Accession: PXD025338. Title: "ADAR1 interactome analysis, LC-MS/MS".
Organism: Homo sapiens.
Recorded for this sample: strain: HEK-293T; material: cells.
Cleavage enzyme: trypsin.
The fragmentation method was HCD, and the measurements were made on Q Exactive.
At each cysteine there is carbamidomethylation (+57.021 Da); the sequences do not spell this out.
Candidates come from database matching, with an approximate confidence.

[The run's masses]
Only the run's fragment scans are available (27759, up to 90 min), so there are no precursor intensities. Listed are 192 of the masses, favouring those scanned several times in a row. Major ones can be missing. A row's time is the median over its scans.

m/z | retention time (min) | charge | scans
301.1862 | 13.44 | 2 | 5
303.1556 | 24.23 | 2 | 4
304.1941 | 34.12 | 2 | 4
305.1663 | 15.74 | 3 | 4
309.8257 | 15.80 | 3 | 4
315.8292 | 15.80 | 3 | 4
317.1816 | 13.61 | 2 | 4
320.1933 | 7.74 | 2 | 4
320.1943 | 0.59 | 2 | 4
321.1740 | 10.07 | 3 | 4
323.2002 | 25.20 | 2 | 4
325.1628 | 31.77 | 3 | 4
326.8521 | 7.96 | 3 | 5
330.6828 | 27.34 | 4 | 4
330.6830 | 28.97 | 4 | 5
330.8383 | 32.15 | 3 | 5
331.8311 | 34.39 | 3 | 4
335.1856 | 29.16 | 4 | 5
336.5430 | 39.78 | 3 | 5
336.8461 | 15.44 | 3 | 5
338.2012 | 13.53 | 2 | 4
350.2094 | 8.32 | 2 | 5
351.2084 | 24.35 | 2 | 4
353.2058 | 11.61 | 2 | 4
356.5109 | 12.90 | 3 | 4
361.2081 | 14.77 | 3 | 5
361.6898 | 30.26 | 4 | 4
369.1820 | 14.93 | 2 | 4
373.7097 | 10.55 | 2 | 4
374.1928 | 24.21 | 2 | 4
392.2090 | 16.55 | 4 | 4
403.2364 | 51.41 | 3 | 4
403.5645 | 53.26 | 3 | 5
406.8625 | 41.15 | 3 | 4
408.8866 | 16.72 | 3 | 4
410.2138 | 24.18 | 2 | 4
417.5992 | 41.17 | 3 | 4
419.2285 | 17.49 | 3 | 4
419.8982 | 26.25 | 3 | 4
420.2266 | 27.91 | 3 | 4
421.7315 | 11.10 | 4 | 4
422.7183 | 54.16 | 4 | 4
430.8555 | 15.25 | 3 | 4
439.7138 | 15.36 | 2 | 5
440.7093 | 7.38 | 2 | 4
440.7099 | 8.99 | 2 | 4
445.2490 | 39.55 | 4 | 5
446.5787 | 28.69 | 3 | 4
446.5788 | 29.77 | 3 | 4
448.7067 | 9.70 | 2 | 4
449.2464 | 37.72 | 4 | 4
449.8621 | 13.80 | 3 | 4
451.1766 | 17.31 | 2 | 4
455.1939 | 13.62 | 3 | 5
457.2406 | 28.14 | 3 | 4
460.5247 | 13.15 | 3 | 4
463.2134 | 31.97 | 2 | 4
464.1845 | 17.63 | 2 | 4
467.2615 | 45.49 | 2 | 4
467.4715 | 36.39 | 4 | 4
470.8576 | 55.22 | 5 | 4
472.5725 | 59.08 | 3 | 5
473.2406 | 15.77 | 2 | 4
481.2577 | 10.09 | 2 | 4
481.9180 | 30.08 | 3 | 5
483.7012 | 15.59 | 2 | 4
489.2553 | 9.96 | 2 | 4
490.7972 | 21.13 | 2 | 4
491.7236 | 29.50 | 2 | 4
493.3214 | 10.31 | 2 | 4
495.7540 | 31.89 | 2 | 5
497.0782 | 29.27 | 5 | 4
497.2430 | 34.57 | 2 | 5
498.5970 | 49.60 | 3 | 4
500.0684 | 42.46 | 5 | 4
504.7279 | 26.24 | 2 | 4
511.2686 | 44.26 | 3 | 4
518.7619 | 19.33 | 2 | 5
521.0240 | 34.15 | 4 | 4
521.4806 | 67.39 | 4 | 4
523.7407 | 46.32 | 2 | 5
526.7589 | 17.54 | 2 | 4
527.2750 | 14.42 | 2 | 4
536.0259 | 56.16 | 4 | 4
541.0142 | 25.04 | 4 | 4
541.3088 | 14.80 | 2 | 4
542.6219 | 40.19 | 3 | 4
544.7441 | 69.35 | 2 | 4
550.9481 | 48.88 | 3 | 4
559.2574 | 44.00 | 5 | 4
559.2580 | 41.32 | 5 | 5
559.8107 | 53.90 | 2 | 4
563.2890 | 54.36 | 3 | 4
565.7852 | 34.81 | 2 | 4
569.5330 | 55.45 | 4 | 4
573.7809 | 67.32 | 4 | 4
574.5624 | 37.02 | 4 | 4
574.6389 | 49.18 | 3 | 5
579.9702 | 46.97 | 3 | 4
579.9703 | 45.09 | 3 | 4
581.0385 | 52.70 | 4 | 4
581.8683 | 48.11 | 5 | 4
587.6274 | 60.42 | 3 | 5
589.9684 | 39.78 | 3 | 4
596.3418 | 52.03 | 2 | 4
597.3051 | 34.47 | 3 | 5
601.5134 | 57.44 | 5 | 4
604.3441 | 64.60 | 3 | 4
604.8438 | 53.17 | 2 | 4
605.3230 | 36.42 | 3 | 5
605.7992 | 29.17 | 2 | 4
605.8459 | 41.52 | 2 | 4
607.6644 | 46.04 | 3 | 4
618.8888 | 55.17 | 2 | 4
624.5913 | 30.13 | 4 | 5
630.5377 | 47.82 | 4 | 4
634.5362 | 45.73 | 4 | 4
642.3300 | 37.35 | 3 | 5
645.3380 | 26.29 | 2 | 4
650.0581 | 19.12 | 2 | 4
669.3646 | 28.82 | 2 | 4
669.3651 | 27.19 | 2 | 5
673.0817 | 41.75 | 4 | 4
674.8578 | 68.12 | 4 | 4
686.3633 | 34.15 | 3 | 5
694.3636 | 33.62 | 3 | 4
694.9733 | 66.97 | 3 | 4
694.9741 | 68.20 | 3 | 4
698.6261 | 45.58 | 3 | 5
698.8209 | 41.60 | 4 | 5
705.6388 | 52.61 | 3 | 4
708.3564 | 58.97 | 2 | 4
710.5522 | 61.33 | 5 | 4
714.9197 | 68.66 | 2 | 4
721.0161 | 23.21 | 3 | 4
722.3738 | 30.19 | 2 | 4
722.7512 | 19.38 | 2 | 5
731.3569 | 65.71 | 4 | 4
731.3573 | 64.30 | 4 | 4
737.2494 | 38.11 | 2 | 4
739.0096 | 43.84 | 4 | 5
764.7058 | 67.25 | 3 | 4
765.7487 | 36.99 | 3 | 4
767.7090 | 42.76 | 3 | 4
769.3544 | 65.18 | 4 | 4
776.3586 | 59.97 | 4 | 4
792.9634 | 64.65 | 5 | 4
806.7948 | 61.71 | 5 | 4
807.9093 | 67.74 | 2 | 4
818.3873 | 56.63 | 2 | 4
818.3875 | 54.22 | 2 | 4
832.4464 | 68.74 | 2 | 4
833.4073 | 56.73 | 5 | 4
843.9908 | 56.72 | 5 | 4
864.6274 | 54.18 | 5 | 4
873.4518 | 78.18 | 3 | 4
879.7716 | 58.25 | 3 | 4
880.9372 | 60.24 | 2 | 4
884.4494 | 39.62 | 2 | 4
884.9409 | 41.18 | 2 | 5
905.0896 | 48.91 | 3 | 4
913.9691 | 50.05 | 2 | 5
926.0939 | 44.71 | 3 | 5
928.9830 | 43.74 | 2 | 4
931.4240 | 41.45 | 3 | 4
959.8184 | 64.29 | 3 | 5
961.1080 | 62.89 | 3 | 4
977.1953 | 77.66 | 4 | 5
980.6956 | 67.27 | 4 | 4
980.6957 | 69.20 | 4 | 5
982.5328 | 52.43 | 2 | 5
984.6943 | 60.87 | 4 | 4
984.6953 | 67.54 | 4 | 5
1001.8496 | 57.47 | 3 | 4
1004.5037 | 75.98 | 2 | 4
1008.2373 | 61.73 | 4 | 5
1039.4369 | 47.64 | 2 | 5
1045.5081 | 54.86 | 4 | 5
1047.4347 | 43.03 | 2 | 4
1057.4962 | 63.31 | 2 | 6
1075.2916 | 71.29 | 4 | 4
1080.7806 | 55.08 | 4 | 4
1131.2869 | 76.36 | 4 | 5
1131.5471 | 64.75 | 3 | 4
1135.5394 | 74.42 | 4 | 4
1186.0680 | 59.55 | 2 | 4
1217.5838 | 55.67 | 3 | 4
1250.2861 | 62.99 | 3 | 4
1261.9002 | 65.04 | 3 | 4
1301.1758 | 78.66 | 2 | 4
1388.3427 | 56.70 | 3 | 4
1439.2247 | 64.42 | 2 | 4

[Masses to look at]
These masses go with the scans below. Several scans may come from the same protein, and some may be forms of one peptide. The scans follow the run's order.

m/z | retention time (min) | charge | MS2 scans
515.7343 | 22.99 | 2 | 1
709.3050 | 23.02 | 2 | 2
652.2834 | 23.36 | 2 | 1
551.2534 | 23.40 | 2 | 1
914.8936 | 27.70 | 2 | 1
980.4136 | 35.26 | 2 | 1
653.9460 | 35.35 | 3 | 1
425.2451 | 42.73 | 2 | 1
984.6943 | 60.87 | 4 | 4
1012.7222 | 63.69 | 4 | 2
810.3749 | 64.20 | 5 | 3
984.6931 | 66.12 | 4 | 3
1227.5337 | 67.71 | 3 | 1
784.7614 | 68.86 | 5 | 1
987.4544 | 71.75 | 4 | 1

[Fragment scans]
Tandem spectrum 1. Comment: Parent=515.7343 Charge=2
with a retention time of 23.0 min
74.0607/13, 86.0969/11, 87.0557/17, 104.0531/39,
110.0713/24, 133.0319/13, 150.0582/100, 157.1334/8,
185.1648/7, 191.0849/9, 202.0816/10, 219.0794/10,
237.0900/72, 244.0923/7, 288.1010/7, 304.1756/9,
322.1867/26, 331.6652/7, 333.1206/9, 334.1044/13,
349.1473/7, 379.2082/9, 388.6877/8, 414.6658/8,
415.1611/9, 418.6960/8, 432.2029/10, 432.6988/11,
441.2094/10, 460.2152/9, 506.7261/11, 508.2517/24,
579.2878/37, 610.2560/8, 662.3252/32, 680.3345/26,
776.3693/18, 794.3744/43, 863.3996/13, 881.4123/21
Fragment matches: {"150.0582": "y1 +M", "237.0900": "y2 +S", "322.1867": "b3 +ALH", "379.2082": "b4 +G", "508.2517": "b5 +E", "579.2878": "b6 +A", "680.3345": "b7 +T", "794.3744": "b8 +N", "881.4123": "b9 +S", "441.2094": "b9^2", "219.0794": "y2-H2O", "333.1206": "y3-H2O", "334.1044": "y3-NH3", "414.6658": "y8-H2O^2", "415.1611": "y8-NH3^2", "304.1756": "b3-H2O", "662.3252": "b7-H2O", "331.6652": "b7-H2O^2", "776.3693": "b8-H2O", "388.6877": "b8-H2O^2", "863.3996": "b9-H2O", "432.2029": "b9-H2O^2", "432.6988": "b9-NH3^2", "157.1334": "a2", "506.7261": "p-H2O^2", "202.0816": "int(NS)", "74.0607": "immonium T", "86.0969": "immonium L/I", "87.0557": "immonium N", "104.0531": "immonium M", "110.0713": "immonium H"}
Proposed sequence: ALHGEATNSM
Match probability: 99%
From: Double-stranded RNA-specific adenosine deaminase (ADAR, P55265)

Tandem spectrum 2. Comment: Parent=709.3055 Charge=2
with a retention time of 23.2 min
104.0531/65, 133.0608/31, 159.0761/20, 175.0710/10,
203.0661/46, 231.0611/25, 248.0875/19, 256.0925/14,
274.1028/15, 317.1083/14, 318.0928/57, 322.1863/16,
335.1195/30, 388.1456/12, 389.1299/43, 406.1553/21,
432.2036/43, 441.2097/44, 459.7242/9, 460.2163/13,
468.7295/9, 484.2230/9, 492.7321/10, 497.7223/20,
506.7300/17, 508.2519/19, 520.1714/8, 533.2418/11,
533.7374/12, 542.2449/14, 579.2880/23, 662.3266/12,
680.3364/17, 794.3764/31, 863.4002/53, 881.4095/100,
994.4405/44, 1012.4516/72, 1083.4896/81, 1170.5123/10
Relative to scan 1, the neutral mass is about 387.14 Da heavier. The peaks in common include scan 1's b3, b5, b6, b7, b8, b9 and b9^2.
Fragment matches: {"133.0608": "y1 +N", "248.0875": "y2 +D", "335.1195": "y3 +S", "406.1553": "y4 +A", "322.1863": "b3 +ALH", "508.2519": "b5 +GE", "579.2880": "b6 +A", "680.3364": "b7 +T", "794.3764": "b8 +N", "881.4095": "b9 +S", "441.2097": "b9^2", "1012.4516": "b10 +M", "506.7300": "b10^2", "1083.4896": "b11 +A", "542.2449": "b11^2", "1170.5123": "b12 +S", "231.0611": "y2-NH3", "317.1083": "y3-H2O", "318.0928": "y3-NH3", "388.1456": "y4-H2O", "389.1299": "y4-NH3", "520.1714": "y5-NH3", "662.3266": "b7-H2O", "863.4002": "b9-H2O", "432.2036": "b9-H2O^2", "994.4405": "b10-H2O", "497.7223": "b10-H2O^2", "533.2418": "b11-H2O^2", "533.7374": "b11-NH3^2", "159.0761": "int(AS)", "175.0710": "int(SD-CO)", "203.0661": "int(SD)", "256.0925": "int(ASD-H2O)", "274.1028": "int(ASD)", "104.0531": "immonium M"}
Proposed sequence: ALHGEATNSMASDN
Match probability: 99%
From: Double-stranded RNA-specific adenosine deaminase (ADAR, P55265)

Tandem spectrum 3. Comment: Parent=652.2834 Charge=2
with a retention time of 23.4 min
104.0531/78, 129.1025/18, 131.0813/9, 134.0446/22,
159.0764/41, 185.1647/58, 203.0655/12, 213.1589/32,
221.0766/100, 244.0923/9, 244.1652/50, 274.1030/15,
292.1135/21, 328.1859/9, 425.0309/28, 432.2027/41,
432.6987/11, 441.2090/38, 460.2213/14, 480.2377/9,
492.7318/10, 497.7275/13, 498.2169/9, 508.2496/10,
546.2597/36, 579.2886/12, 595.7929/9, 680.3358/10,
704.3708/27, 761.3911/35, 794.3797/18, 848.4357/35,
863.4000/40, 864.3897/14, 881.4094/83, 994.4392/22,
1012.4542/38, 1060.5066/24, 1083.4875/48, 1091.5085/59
Against scan 2, this peptide measures about 114.04 Da lighter. Shared peaks include scan 2's b5, b6, b7, b8, b9, b9^2, b10 and b11. Shifted by that mass: that scan's y2 to 134.0446 (y1 here), y3 to 221.0766 (y2 here), y4 to 292.1135 (y3 here).
Fragment matches: {"134.0446": "y1 +D", "221.0766": "y2 +S", "292.1135": "y3 +A", "508.2496": "b5", "579.2886": "b6 +A", "680.3358": "b7 +T", "794.3797": "b8 +N", "881.4094": "b9 +S", "441.2090": "b9^2", "1012.4542": "b10 +M", "1083.4875": "b11 +A", "203.0655": "y2-H2O", "274.1030": "y3-H2O", "863.4000": "b9-H2O", "864.3897": "b9-NH3", "432.2027": "b9-H2O^2", "432.6987": "b9-NH3^2", "994.4392": "b10-H2O", "497.7275": "b10-H2O^2", "498.2169": "b10-NH3^2", "131.0813": "int(AS-CO)", "159.0764": "int(AS)", "104.0531": "immonium M"}
Proposed sequence: ALHGEATNSMASD
Match probability: 99%
From: Double-stranded RNA-specific adenosine deaminase (ADAR, P55265)

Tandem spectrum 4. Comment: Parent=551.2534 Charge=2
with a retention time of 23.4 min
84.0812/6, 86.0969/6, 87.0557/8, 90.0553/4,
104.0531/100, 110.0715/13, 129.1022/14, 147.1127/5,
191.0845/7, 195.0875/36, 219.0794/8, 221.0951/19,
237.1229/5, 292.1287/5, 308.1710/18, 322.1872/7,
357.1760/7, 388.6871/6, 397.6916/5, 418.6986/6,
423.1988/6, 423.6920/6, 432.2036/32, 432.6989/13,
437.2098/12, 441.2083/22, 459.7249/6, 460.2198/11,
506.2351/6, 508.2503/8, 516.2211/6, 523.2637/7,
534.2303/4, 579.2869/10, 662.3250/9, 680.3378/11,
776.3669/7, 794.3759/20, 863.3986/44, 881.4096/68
Relative to scan 1, this peptide measures about 71.04 Da heavier. The peaks in common include that scan's b3, b5, b6, b7, b8, b9 and b9^2. Shifted by that mass: that scan's y1 to 221.0951 (y2 here).
Fragment matches: {"90.0553": "y1 +A", "221.0951": "y2 +M", "322.1872": "b3 +ALH", "508.2503": "b5 +GE", "579.2869": "b6 +A", "680.3378": "b7 +T", "794.3759": "b8 +N", "397.6916": "b8^2", "881.4096": "b9 +S", "441.2083": "b9^2", "662.3250": "b7-H2O", "776.3669": "b8-H2O", "388.6871": "b8-H2O^2", "863.3986": "b9-H2O", "432.2036": "b9-H2O^2", "432.6989": "b9-NH3^2", "191.0845": "int(SM-CO)", "195.0875": "int(HG)", "219.0794": "int(SM)", "308.1710": "int(LHG)", "86.0969": "immonium L/I", "87.0557": "immonium N", "104.0531": "immonium M", "110.0715": "immonium H"}
Proposed sequence: ALHGEATNSMA
Match probability: 99%
From: Double-stranded RNA-specific adenosine deaminase (ADAR, P55265)

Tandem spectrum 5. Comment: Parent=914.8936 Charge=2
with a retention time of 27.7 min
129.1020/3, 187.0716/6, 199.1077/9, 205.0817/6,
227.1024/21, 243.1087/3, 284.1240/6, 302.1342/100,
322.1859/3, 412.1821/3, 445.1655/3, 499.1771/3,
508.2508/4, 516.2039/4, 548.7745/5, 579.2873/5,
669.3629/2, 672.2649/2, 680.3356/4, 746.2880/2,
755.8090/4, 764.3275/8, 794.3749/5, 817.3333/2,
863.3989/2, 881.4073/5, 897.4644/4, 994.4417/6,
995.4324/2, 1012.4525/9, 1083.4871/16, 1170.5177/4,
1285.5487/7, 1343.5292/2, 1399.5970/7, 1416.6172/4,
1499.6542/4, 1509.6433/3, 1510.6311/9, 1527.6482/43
Against scan 2, this peptide measures about 411.18 Da heavier. The peaks in common include that scan's b5, b6, b7, b8, b9, b10, b11 and b12. Shifted by that mass: scan 2's y3 to 746.2880 (y7 here), y4 to 817.3333 (y8 here).
Fragment matches: {"205.0817": "y2 +EG", "302.1342": "y3 +P", "746.2880": "y7", "817.3333": "y8 +A", "322.1859": "b3 +ALH", "508.2508": "b5 +GE", "579.2873": "b6 +A", "680.3356": "b7 +T", "794.3749": "b8 +N", "881.4073": "b9 +S", "1012.4525": "b10 +M", "1083.4871": "b11 +A", "1170.5177": "b12 +S", "1285.5487": "b13 +D", "1399.5970": "b14 +N", "1527.6482": "b15 +Q", "764.3275": "b15^2", "187.0716": "y2-H2O", "284.1240": "y3-H2O", "412.1821": "y4-H2O", "863.3989": "b9-H2O", "994.4417": "b10-H2O", "995.4324": "b10-NH3", "1509.6433": "b15-H2O", "1510.6311": "b15-NH3", "755.8090": "b15-NH3^2", "1499.6542": "a15", "199.1077": "int(PE-CO)", "227.1024": "int(PE)", "243.1087": "int(NQ)", "445.1655": "int(SDNQ)"}
Proposed sequence: ALHGEATNSMASDNQPEG
Match probability: 99%
From: Double-stranded RNA-specific adenosine deaminase (ADAR, P55265)

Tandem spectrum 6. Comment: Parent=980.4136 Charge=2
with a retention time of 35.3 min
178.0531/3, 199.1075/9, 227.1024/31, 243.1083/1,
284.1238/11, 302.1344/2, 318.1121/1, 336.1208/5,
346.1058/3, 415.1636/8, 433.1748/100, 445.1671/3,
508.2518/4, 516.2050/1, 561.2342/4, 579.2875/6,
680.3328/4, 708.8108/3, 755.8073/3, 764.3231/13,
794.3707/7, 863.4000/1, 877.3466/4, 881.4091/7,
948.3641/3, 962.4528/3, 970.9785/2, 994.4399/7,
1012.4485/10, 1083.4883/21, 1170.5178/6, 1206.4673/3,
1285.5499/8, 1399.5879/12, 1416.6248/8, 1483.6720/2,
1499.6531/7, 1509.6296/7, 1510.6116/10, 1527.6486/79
Relative to scan 5, the neutral mass is about 131.04 Da heavier. The peaks in common include that scan's b9, b10, b11, b12, b13, b14, b15 and b15^2. Shifted by that mass: that scan's y2 to 336.1208 (y3 here), y3 to 433.1748 (y4 here), y7 to 877.3466 (y8 here), y8 to 948.3641 (y9 here).
Fragment matches: {"336.1208": "y3 +EGM", "433.1748": "y4 +P", "561.2342": "y5 +Q", "877.3466": "y8 +SDN", "948.3641": "y9 +A", "508.2518": "b5", "579.2875": "b6 +A", "680.3328": "b7 +T", "794.3707": "b8 +N", "881.4091": "b9 +S", "1012.4485": "b10 +M", "1083.4883": "b11 +A", "1170.5178": "b12 +S", "1285.5499": "b13 +D", "1399.5879": "b14 +N", "1527.6486": "b15 +Q", "764.3231": "b15^2", "318.1121": "y3-H2O", "415.1636": "y4-H2O", "863.4000": "b9-H2O", "994.4399": "b10-H2O", "1509.6296": "b15-H2O", "1510.6116": "b15-NH3", "755.8073": "b15-NH3^2", "1499.6531": "a15", "199.1075": "int(PE-CO)", "227.1024": "int(PE)", "243.1083": "int(NQ)", "284.1238": "int(PEG)", "302.1344": "int(EAT)", "445.1671": "int(SDNQ)"}
Proposed sequence: ALHGEATNSMASDNQPEGM
Match probability: 99%
From: Double-stranded RNA-specific adenosine deaminase (ADAR, P55265)

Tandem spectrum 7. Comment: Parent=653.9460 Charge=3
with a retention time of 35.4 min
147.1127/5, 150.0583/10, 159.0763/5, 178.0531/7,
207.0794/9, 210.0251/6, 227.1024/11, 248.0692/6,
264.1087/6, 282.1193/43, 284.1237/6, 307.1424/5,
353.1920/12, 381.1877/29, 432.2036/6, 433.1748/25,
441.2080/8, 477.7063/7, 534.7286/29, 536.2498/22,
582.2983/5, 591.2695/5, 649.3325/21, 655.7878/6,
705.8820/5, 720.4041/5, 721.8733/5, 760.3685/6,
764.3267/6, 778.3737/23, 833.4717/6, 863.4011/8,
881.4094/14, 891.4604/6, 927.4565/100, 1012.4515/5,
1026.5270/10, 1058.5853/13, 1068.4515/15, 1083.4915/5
The same neutral mass as scan 6, at another charge and at about the same time. Recurring here: scan 6's b9, b10, b11, b15^2 and y4.
Fragment matches: {"150.0583": "y1 +M", "207.0794": "y2 +G", "433.1748": "y4 +PE", "881.4094": "b9", "441.2080": "b9^2", "1012.4515": "b10 +M", "1083.4915": "b11 +A", "764.3267": "b15^2", "863.4011": "b9-H2O", "432.2036": "b9-H2O^2"}
Proposed sequence: ALHGEATNSMASDNQPEGM
Match probability: 90%
From: Double-stranded RNA-specific adenosine deaminase (ADAR, P55265)

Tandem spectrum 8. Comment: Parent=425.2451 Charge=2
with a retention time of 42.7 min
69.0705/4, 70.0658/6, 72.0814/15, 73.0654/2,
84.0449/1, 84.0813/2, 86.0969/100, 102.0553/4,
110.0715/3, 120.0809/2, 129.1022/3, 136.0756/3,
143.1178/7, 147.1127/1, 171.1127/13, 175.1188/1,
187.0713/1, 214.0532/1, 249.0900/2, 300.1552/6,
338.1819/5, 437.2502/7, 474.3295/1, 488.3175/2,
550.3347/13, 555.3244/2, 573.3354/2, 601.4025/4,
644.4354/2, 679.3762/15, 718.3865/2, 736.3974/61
Fragment matches: {"338.1819": "y2 +RY", "437.2502": "y3 +V", "550.3347": "y4 +L", "679.3762": "y5 +E", "736.3974": "y6 +G", "171.1127": "b2 +IG", "300.1552": "b3 +E", "718.3865": "y6-H2O", "143.1178": "a2", "187.0713": "int(GE)", "72.0814": "immonium V", "84.0449": "immonium E-H2O", "86.0969": "immonium L/I", "102.0553": "immonium E", "136.0756": "immonium Y"}
Proposed sequence: IGELVRY
Match probability: 99%
From: Double-stranded RNA-specific adenosine deaminase (ADAR, P55265)

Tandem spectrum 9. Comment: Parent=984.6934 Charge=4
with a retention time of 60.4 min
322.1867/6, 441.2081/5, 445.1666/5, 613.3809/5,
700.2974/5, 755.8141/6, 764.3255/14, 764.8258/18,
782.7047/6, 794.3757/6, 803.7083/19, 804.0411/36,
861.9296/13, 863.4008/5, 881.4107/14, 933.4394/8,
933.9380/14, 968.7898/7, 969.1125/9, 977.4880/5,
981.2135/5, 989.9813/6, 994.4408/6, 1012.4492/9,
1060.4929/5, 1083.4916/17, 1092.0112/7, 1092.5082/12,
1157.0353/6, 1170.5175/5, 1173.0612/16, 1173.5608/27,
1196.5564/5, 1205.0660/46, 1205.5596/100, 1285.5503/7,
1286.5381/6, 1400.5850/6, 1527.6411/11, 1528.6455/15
Against scan 7, the neutral mass is about 1975.93 Da heavier. The peaks in common include that scan's b9, b9^2, b10, b11 and b15^2.
Fragment matches: {"613.3809": "y5", "933.4394": "y16^2", "989.9813": "y17^2 +I", "1092.0112": "y19^2 +GM[Oxidation]", "1205.0660": "y21^2 +PE", "803.7083": "y21^3", "322.1867": "b3 +ALH", "794.3757": "b8", "881.4107": "b9 +S", "441.2081": "b9^2", "1012.4492": "b10 +M", "1083.4916": "b11 +A", "1170.5175": "b12 +S", "1285.5503": "b13 +D", "700.2974": "b14^2 +N", "1527.6411": "b15 +Q", "764.3255": "b15^2", "1173.0612": "y21-CH4SO^2", "1196.5564": "y21-NH3^2", "863.4008": "b9-H2O", "994.4408": "b10-H2O", "755.8141": "b15-NH3^2", "445.1666": "int(SDNQ)", "764.8258": "b15^2 isotope", "804.0411": "y21^3 isotope", "933.9380": "y16^2 isotope", "1092.5082": "y19^2 isotope", "1173.5608": "y21-CH4SO^2 isotope", "1205.5596": "y21^2 isotope", "1528.6455": "b15 isotope"}
Proposed sequence: ALHGEATNSMASDNQPEGM[Oxidation]ISESLDNLESM[Oxidation]MPNKVR
Match probability: 50%
Close rivals: ALHGEATNSMASDNQPEGM[Oxidation]ISESLDNLESMM[Oxidation]PNKVR (35%)
From: Double-stranded RNA-specific adenosine deaminase (ADAR, P55265)

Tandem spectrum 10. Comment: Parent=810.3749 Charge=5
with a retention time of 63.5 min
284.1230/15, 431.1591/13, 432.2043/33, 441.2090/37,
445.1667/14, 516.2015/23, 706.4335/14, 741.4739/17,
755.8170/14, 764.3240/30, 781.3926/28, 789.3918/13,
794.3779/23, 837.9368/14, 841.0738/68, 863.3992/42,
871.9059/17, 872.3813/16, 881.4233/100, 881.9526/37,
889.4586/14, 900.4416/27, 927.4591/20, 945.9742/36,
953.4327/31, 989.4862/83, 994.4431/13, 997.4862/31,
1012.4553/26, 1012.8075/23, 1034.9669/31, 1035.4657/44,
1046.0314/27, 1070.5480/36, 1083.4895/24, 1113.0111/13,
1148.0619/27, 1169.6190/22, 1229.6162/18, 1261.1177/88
Compared with scan 7, the neutral mass is about 2088.02 Da heavier. Shared peaks include scan 7's b9^2, b10, b11 and b15^2.
Fragment matches: {"741.4739": "y6", "781.3926": "y13^2", "837.9368": "y14^2 +L", "945.9742": "y16^2 +ES", "989.4862": "y17^2 +S", "1046.0314": "y18^2 +I", "1148.0619": "y20^2 +GM[Oxidation]", "1261.1177": "y22^2 +PE", "841.0738": "y22^3", "1012.8075": "y27^3", "794.3779": "b8", "441.2090": "b9^2 +S", "1012.4553": "b10 +M", "1083.4895": "b11 +A", "764.3240": "b15^2", "863.3992": "b9-H2O", "432.2043": "b9-H2O^2", "994.4431": "b10-H2O", "755.8170": "b15-NH3^2", "284.1230": "int(PEG)", "431.1591": "int(PEGM[Oxidation])", "445.1667": "int(SDNQ)"}
Proposed sequence: ALHGEATNSMASDNQPEGM[Oxidation]ISESLDNLESMMPNKVRK
Match probability: 85%
From: Double-stranded RNA-specific adenosine deaminase (ADAR, P55265)

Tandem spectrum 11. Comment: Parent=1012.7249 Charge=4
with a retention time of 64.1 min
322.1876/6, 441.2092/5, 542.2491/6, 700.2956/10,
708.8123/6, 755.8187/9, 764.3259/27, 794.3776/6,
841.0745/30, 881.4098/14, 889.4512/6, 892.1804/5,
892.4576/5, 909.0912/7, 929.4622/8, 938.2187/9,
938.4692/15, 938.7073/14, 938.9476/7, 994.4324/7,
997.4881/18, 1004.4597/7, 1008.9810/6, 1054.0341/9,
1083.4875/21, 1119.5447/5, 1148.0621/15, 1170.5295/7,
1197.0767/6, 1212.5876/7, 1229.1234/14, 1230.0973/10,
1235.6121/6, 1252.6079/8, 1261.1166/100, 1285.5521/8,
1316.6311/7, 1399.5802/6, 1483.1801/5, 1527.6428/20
Fragment matches: {"1235.6121": "y10", "889.4512": "y15^2", "997.4881": "y17^2 +SE", "1054.0341": "y18^2 +I", "1119.5447": "y19^2 +M", "1148.0621": "y20^2 +G", "1212.5876": "y21^2 +E", "1261.1166": "y22^2 +P", "841.0745": "y22^3", "1483.1801": "y26^2", "322.1876": "b3 +ALH", "794.3776": "b8", "881.4098": "b9 +S", "441.2092": "b9^2", "1083.4875": "b11 +MA", "542.2491": "b11^2", "1170.5295": "b12 +S", "1285.5521": "b13 +D", "1399.5802": "b14 +N", "700.2956": "b14^2", "1527.6428": "b15 +Q", "764.3259": "b15^2", "1252.6079": "y22-NH3^2", "1316.6311": "y23-NH3^2", "994.4324": "b10-H2O", "755.8187": "b15-NH3^2"}
Proposed sequence: ALHGEATNSMASDNQPEGMISESLDNLESM[Oxidation]MPNKVRK
Match probability: 45%
Close rivals: ALHGEATNSMASDNQPEGMISESLDNLESMM[Oxidation]PNKVRK (40%)
From: Double-stranded RNA-specific adenosine deaminase (ADAR, P55265)

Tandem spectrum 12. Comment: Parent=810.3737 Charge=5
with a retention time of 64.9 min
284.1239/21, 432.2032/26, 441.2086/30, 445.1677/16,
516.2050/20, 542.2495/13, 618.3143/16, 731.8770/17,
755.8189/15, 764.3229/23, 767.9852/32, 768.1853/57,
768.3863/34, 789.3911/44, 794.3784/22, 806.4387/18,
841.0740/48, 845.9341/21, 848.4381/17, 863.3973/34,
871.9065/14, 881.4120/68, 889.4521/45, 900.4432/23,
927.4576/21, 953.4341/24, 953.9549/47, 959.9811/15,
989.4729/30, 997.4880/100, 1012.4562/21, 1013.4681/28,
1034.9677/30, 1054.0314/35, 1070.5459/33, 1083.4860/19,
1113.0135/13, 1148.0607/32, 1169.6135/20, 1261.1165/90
Fragment matches: {"618.3143": "y10^2", "731.8770": "y12^2 +NL", "789.3911": "y13^2 +D", "845.9341": "y14^2 +L", "889.4521": "y15^2 +S", "997.4880": "y17^2 +SE", "1054.0314": "y18^2 +I", "1148.0607": "y20^2 +GM", "1261.1165": "y22^2 +PE", "841.0740": "y22^3", "794.3784": "b8", "881.4120": "b9 +S", "441.2086": "b9^2", "1012.4562": "b10 +M", "1083.4860": "b11 +A", "542.2495": "b11^2", "764.3229": "b15^2", "863.3973": "b9-H2O", "432.2032": "b9-H2O^2", "755.8189": "b15-NH3^2", "284.1239": "int(PEG)", "445.1677": "int(SDNQ)"}
Proposed sequence: ALHGEATNSMASDNQPEGMISESLDNLESM[Oxidation]MPNKVRK
Match probability: 45%
Close rivals: ALHGEATNSMASDNQPEGMISESLDNLESMM[Oxidation]PNKVRK (45%)
From: Double-stranded RNA-specific adenosine deaminase (ADAR, P55265)

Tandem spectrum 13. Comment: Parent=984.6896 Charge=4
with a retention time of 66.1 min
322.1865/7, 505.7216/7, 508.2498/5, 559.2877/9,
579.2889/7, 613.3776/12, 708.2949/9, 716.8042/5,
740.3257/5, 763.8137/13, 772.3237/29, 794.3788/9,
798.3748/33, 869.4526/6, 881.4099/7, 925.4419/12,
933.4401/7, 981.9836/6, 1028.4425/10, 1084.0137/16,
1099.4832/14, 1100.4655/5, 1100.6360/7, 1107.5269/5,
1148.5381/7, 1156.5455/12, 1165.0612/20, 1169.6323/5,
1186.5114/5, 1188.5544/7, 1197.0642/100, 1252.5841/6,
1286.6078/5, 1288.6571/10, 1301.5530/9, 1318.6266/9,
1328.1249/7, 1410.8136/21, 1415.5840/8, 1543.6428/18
Relative to scan 6, this peptide measures about 1975.92 Da heavier. The peaks in common include that scan's b5, b6, b8 and b9.
Fragment matches: {"613.3776": "y5", "1107.5269": "y9", "933.4401": "y16^2", "1084.0137": "y19^2 +GMI", "1148.5381": "y20^2 +E", "1197.0642": "y21^2 +P", "798.3748": "y21^3", "322.1865": "b3 +ALH", "508.2498": "b5 +GE", "579.2889": "b6 +A", "794.3788": "b8 +TN", "881.4099": "b9 +S", "1028.4425": "b10 +M[Oxidation]", "1099.4832": "b11 +A", "1186.5114": "b12 +S", "1301.5530": "b13 +D", "1415.5840": "b14 +N", "708.2949": "b14^2", "1543.6428": "b15 +Q", "772.3237": "b15^2", "1165.0612": "y21-CH4SO^2", "1188.5544": "y21-NH3^2", "1252.5841": "y22-NH3^2", "505.7216": "b10-H2O^2", "763.8137": "b15-NH3^2"}
Proposed sequence: ALHGEATNSM[Oxidation]ASDNQPEGMISESLDNLESM[Oxidation]MPNKVR
Match probability: 50%
Close rivals: ALHGEATNSM[Oxidation]ASDNQPEGMISESLDNLESMM[Oxidation]PNKVR (35%)
From: Double-stranded RNA-specific adenosine deaminase (ADAR, P55265)

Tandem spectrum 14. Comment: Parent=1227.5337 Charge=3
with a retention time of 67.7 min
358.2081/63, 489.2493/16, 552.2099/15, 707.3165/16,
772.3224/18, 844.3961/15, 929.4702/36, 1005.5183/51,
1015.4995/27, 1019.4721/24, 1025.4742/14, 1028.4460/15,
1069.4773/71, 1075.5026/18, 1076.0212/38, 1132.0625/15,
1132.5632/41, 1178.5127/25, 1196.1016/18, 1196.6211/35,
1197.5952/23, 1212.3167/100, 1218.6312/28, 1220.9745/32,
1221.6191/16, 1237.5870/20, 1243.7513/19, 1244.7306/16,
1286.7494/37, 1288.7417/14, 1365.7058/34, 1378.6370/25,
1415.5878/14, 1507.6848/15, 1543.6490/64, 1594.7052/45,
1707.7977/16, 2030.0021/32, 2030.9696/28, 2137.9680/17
Fragment matches: {"358.2081": "y3 +PNK", "489.2493": "y4 +M", "707.3165": "y6 +SM", "1178.5127": "y10", "1378.6370": "y12 +SL", "1507.6848": "y13 +E", "1594.7052": "y14 +S", "1707.7977": "y15 +I", "2137.9680": "y19", "1069.4773": "y19^2", "1028.4460": "b10", "1415.5878": "b14", "1543.6490": "b15 +Q", "772.3224": "b15^2"}
Proposed sequence: ALHGEATNSM[Oxidation]ASDNQPEGM[Oxidation]ISESLDNLESMMPNK
Match probability: 90%
From: Double-stranded RNA-specific adenosine deaminase (ADAR, P55265)

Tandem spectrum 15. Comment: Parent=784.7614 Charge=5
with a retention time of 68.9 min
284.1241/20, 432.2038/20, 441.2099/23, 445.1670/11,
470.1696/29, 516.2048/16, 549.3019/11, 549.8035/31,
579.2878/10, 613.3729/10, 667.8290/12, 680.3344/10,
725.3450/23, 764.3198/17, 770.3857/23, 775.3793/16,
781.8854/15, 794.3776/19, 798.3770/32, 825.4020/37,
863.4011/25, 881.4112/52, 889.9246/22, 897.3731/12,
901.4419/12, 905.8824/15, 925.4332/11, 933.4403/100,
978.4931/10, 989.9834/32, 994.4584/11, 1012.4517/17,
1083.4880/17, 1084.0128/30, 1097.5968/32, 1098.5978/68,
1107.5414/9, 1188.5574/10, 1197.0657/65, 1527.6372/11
Fragment matches: {"613.3729": "y5", "978.4931": "y8 +SMM[Oxidation]", "667.8290": "y11^2 +NLE", "725.3450": "y12^2 +D", "781.8854": "y13^2 +L", "825.4020": "y14^2 +S", "889.9246": "y15^2 +E", "933.4403": "y16^2 +S", "989.9834": "y17^2 +I", "1084.0128": "y19^2 +GM", "1197.0657": "y21^2 +PE", "798.3770": "y21^3", "579.2878": "b6", "680.3344": "b7 +T", "794.3776": "b8 +N", "881.4112": "b9 +S", "441.2099": "b9^2", "1012.4517": "b10 +M", "1083.4880": "b11 +A", "1527.6372": "b15", "764.3198": "b15^2", "905.8824": "b18^2 +PEG", "901.4419": "y16-CH4SO^2", "1188.5574": "y21-NH3^2", "863.4011": "b9-H2O", "432.2038": "b9-H2O^2", "897.3731": "b18-NH3^2", "284.1241": "int(PEG)", "445.1670": "int(SDNQ)"}
Proposed sequence: ALHGEATNSMASDNQPEGMISESLDNLESMM[Oxidation]PNKVR
Match probability: 45%
Close rivals: ALHGEATNSMASDNQPEGMISESLDNLESM[Oxidation]MPNKVR (45%)
From: Double-stranded RNA-specific adenosine deaminase (ADAR, P55265)

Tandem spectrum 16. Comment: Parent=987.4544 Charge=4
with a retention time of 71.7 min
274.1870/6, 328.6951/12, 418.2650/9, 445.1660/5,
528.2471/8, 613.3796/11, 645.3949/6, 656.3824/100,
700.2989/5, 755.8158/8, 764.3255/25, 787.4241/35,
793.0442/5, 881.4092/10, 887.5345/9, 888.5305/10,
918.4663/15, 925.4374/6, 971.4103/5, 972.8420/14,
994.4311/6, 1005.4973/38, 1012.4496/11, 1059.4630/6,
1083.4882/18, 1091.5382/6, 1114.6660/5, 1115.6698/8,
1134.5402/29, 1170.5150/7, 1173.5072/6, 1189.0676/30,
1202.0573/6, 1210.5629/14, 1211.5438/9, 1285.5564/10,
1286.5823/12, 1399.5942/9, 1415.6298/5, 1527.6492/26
Fragment matches: {"274.1870": "y2 +VR", "656.3824": "y5 +PNK[Carbamyl]", "328.6951": "y5^2", "787.4241": "y6 +M", "918.4663": "y7 +M", "1005.4973": "y8 +S", "1134.5402": "y9 +E", "1210.5629": "y21^2", "881.4092": "b9", "1012.4496": "b10 +M", "1083.4882": "b11 +A", "1170.5150": "b12 +S", "1285.5564": "b13 +D", "1399.5942": "b14 +N", "700.2989": "b14^2", "1527.6492": "b15 +Q", "764.3255": "b15^2", "971.4103": "b19^2", "1202.0573": "y21-NH3^2", "994.4311": "b10-H2O", "755.8158": "b15-NH3^2", "445.1660": "int(SDNQ)", "528.2471": "int(PEGMI)"}
Proposed sequence: ALHGEATNSMASDNQPEGMISESLDNLESMMPNK[Carbamyl]VR
Match probability: 40%
From: Double-stranded RNA-specific adenosine deaminase (ADAR, P55265), if the peptide is right

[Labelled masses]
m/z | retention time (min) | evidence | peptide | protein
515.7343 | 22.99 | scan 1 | ALHGEATNSM | ADAR
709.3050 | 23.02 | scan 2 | ALHGEATNSMASDN | ADAR
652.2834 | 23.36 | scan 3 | ALHGEATNSMASD | ADAR
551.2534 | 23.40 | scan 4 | ALHGEATNSMA | ADAR
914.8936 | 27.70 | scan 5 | ALHGEATNSMASDNQPEG | ADAR
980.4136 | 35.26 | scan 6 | ALHGEATNSMASDNQPEGM | ADAR
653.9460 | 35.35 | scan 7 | ALHGEATNSMASDNQPEGM | ADAR
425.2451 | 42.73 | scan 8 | IGELVRY | ADAR
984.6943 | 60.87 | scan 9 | ALHGEATNSMASDNQPEGM[Oxidation]ISESLDNLESM[Oxidation]MPNKVR (site uncertain) | ADAR
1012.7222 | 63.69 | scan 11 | ALHGEATNSMASDNQPEGMISESLDNLESM[Oxidation]MPNKVRK (site uncertain) | ADAR
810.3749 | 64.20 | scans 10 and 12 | ALHGEATNSMASDNQPEGM[Oxidation]ISESLDNLESMMPNKVRK | ADAR
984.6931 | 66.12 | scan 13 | ALHGEATNSM[Oxidation]ASDNQPEGMISESLDNLESM[Oxidation]MPNKVR (site uncertain) | ADAR
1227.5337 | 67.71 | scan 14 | ALHGEATNSM[Oxidation]ASDNQPEGM[Oxidation]ISESLDNLESMMPNK | ADAR
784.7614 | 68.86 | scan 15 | ALHGEATNSMASDNQPEGMISESLDNLESMM[Oxidation]PNKVR (site uncertain) | ADAR
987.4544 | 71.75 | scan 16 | ALHGEATNSMASDNQPEGMISESLDNLESMMPNK[Carbamyl]VR (only a guess) | ADAR, if the peptide is right

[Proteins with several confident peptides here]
- Scans 1, 2, 3, 4, 5, 6, 7, 8, 9, 10, 11, 12, 13, 14 and 15: 10 peptides of Double-stranded RNA-specific adenosine deaminase (ADAR, P55265). These scans cover residues 679-722 of its 1226 residues. Scan 16 may belong here too.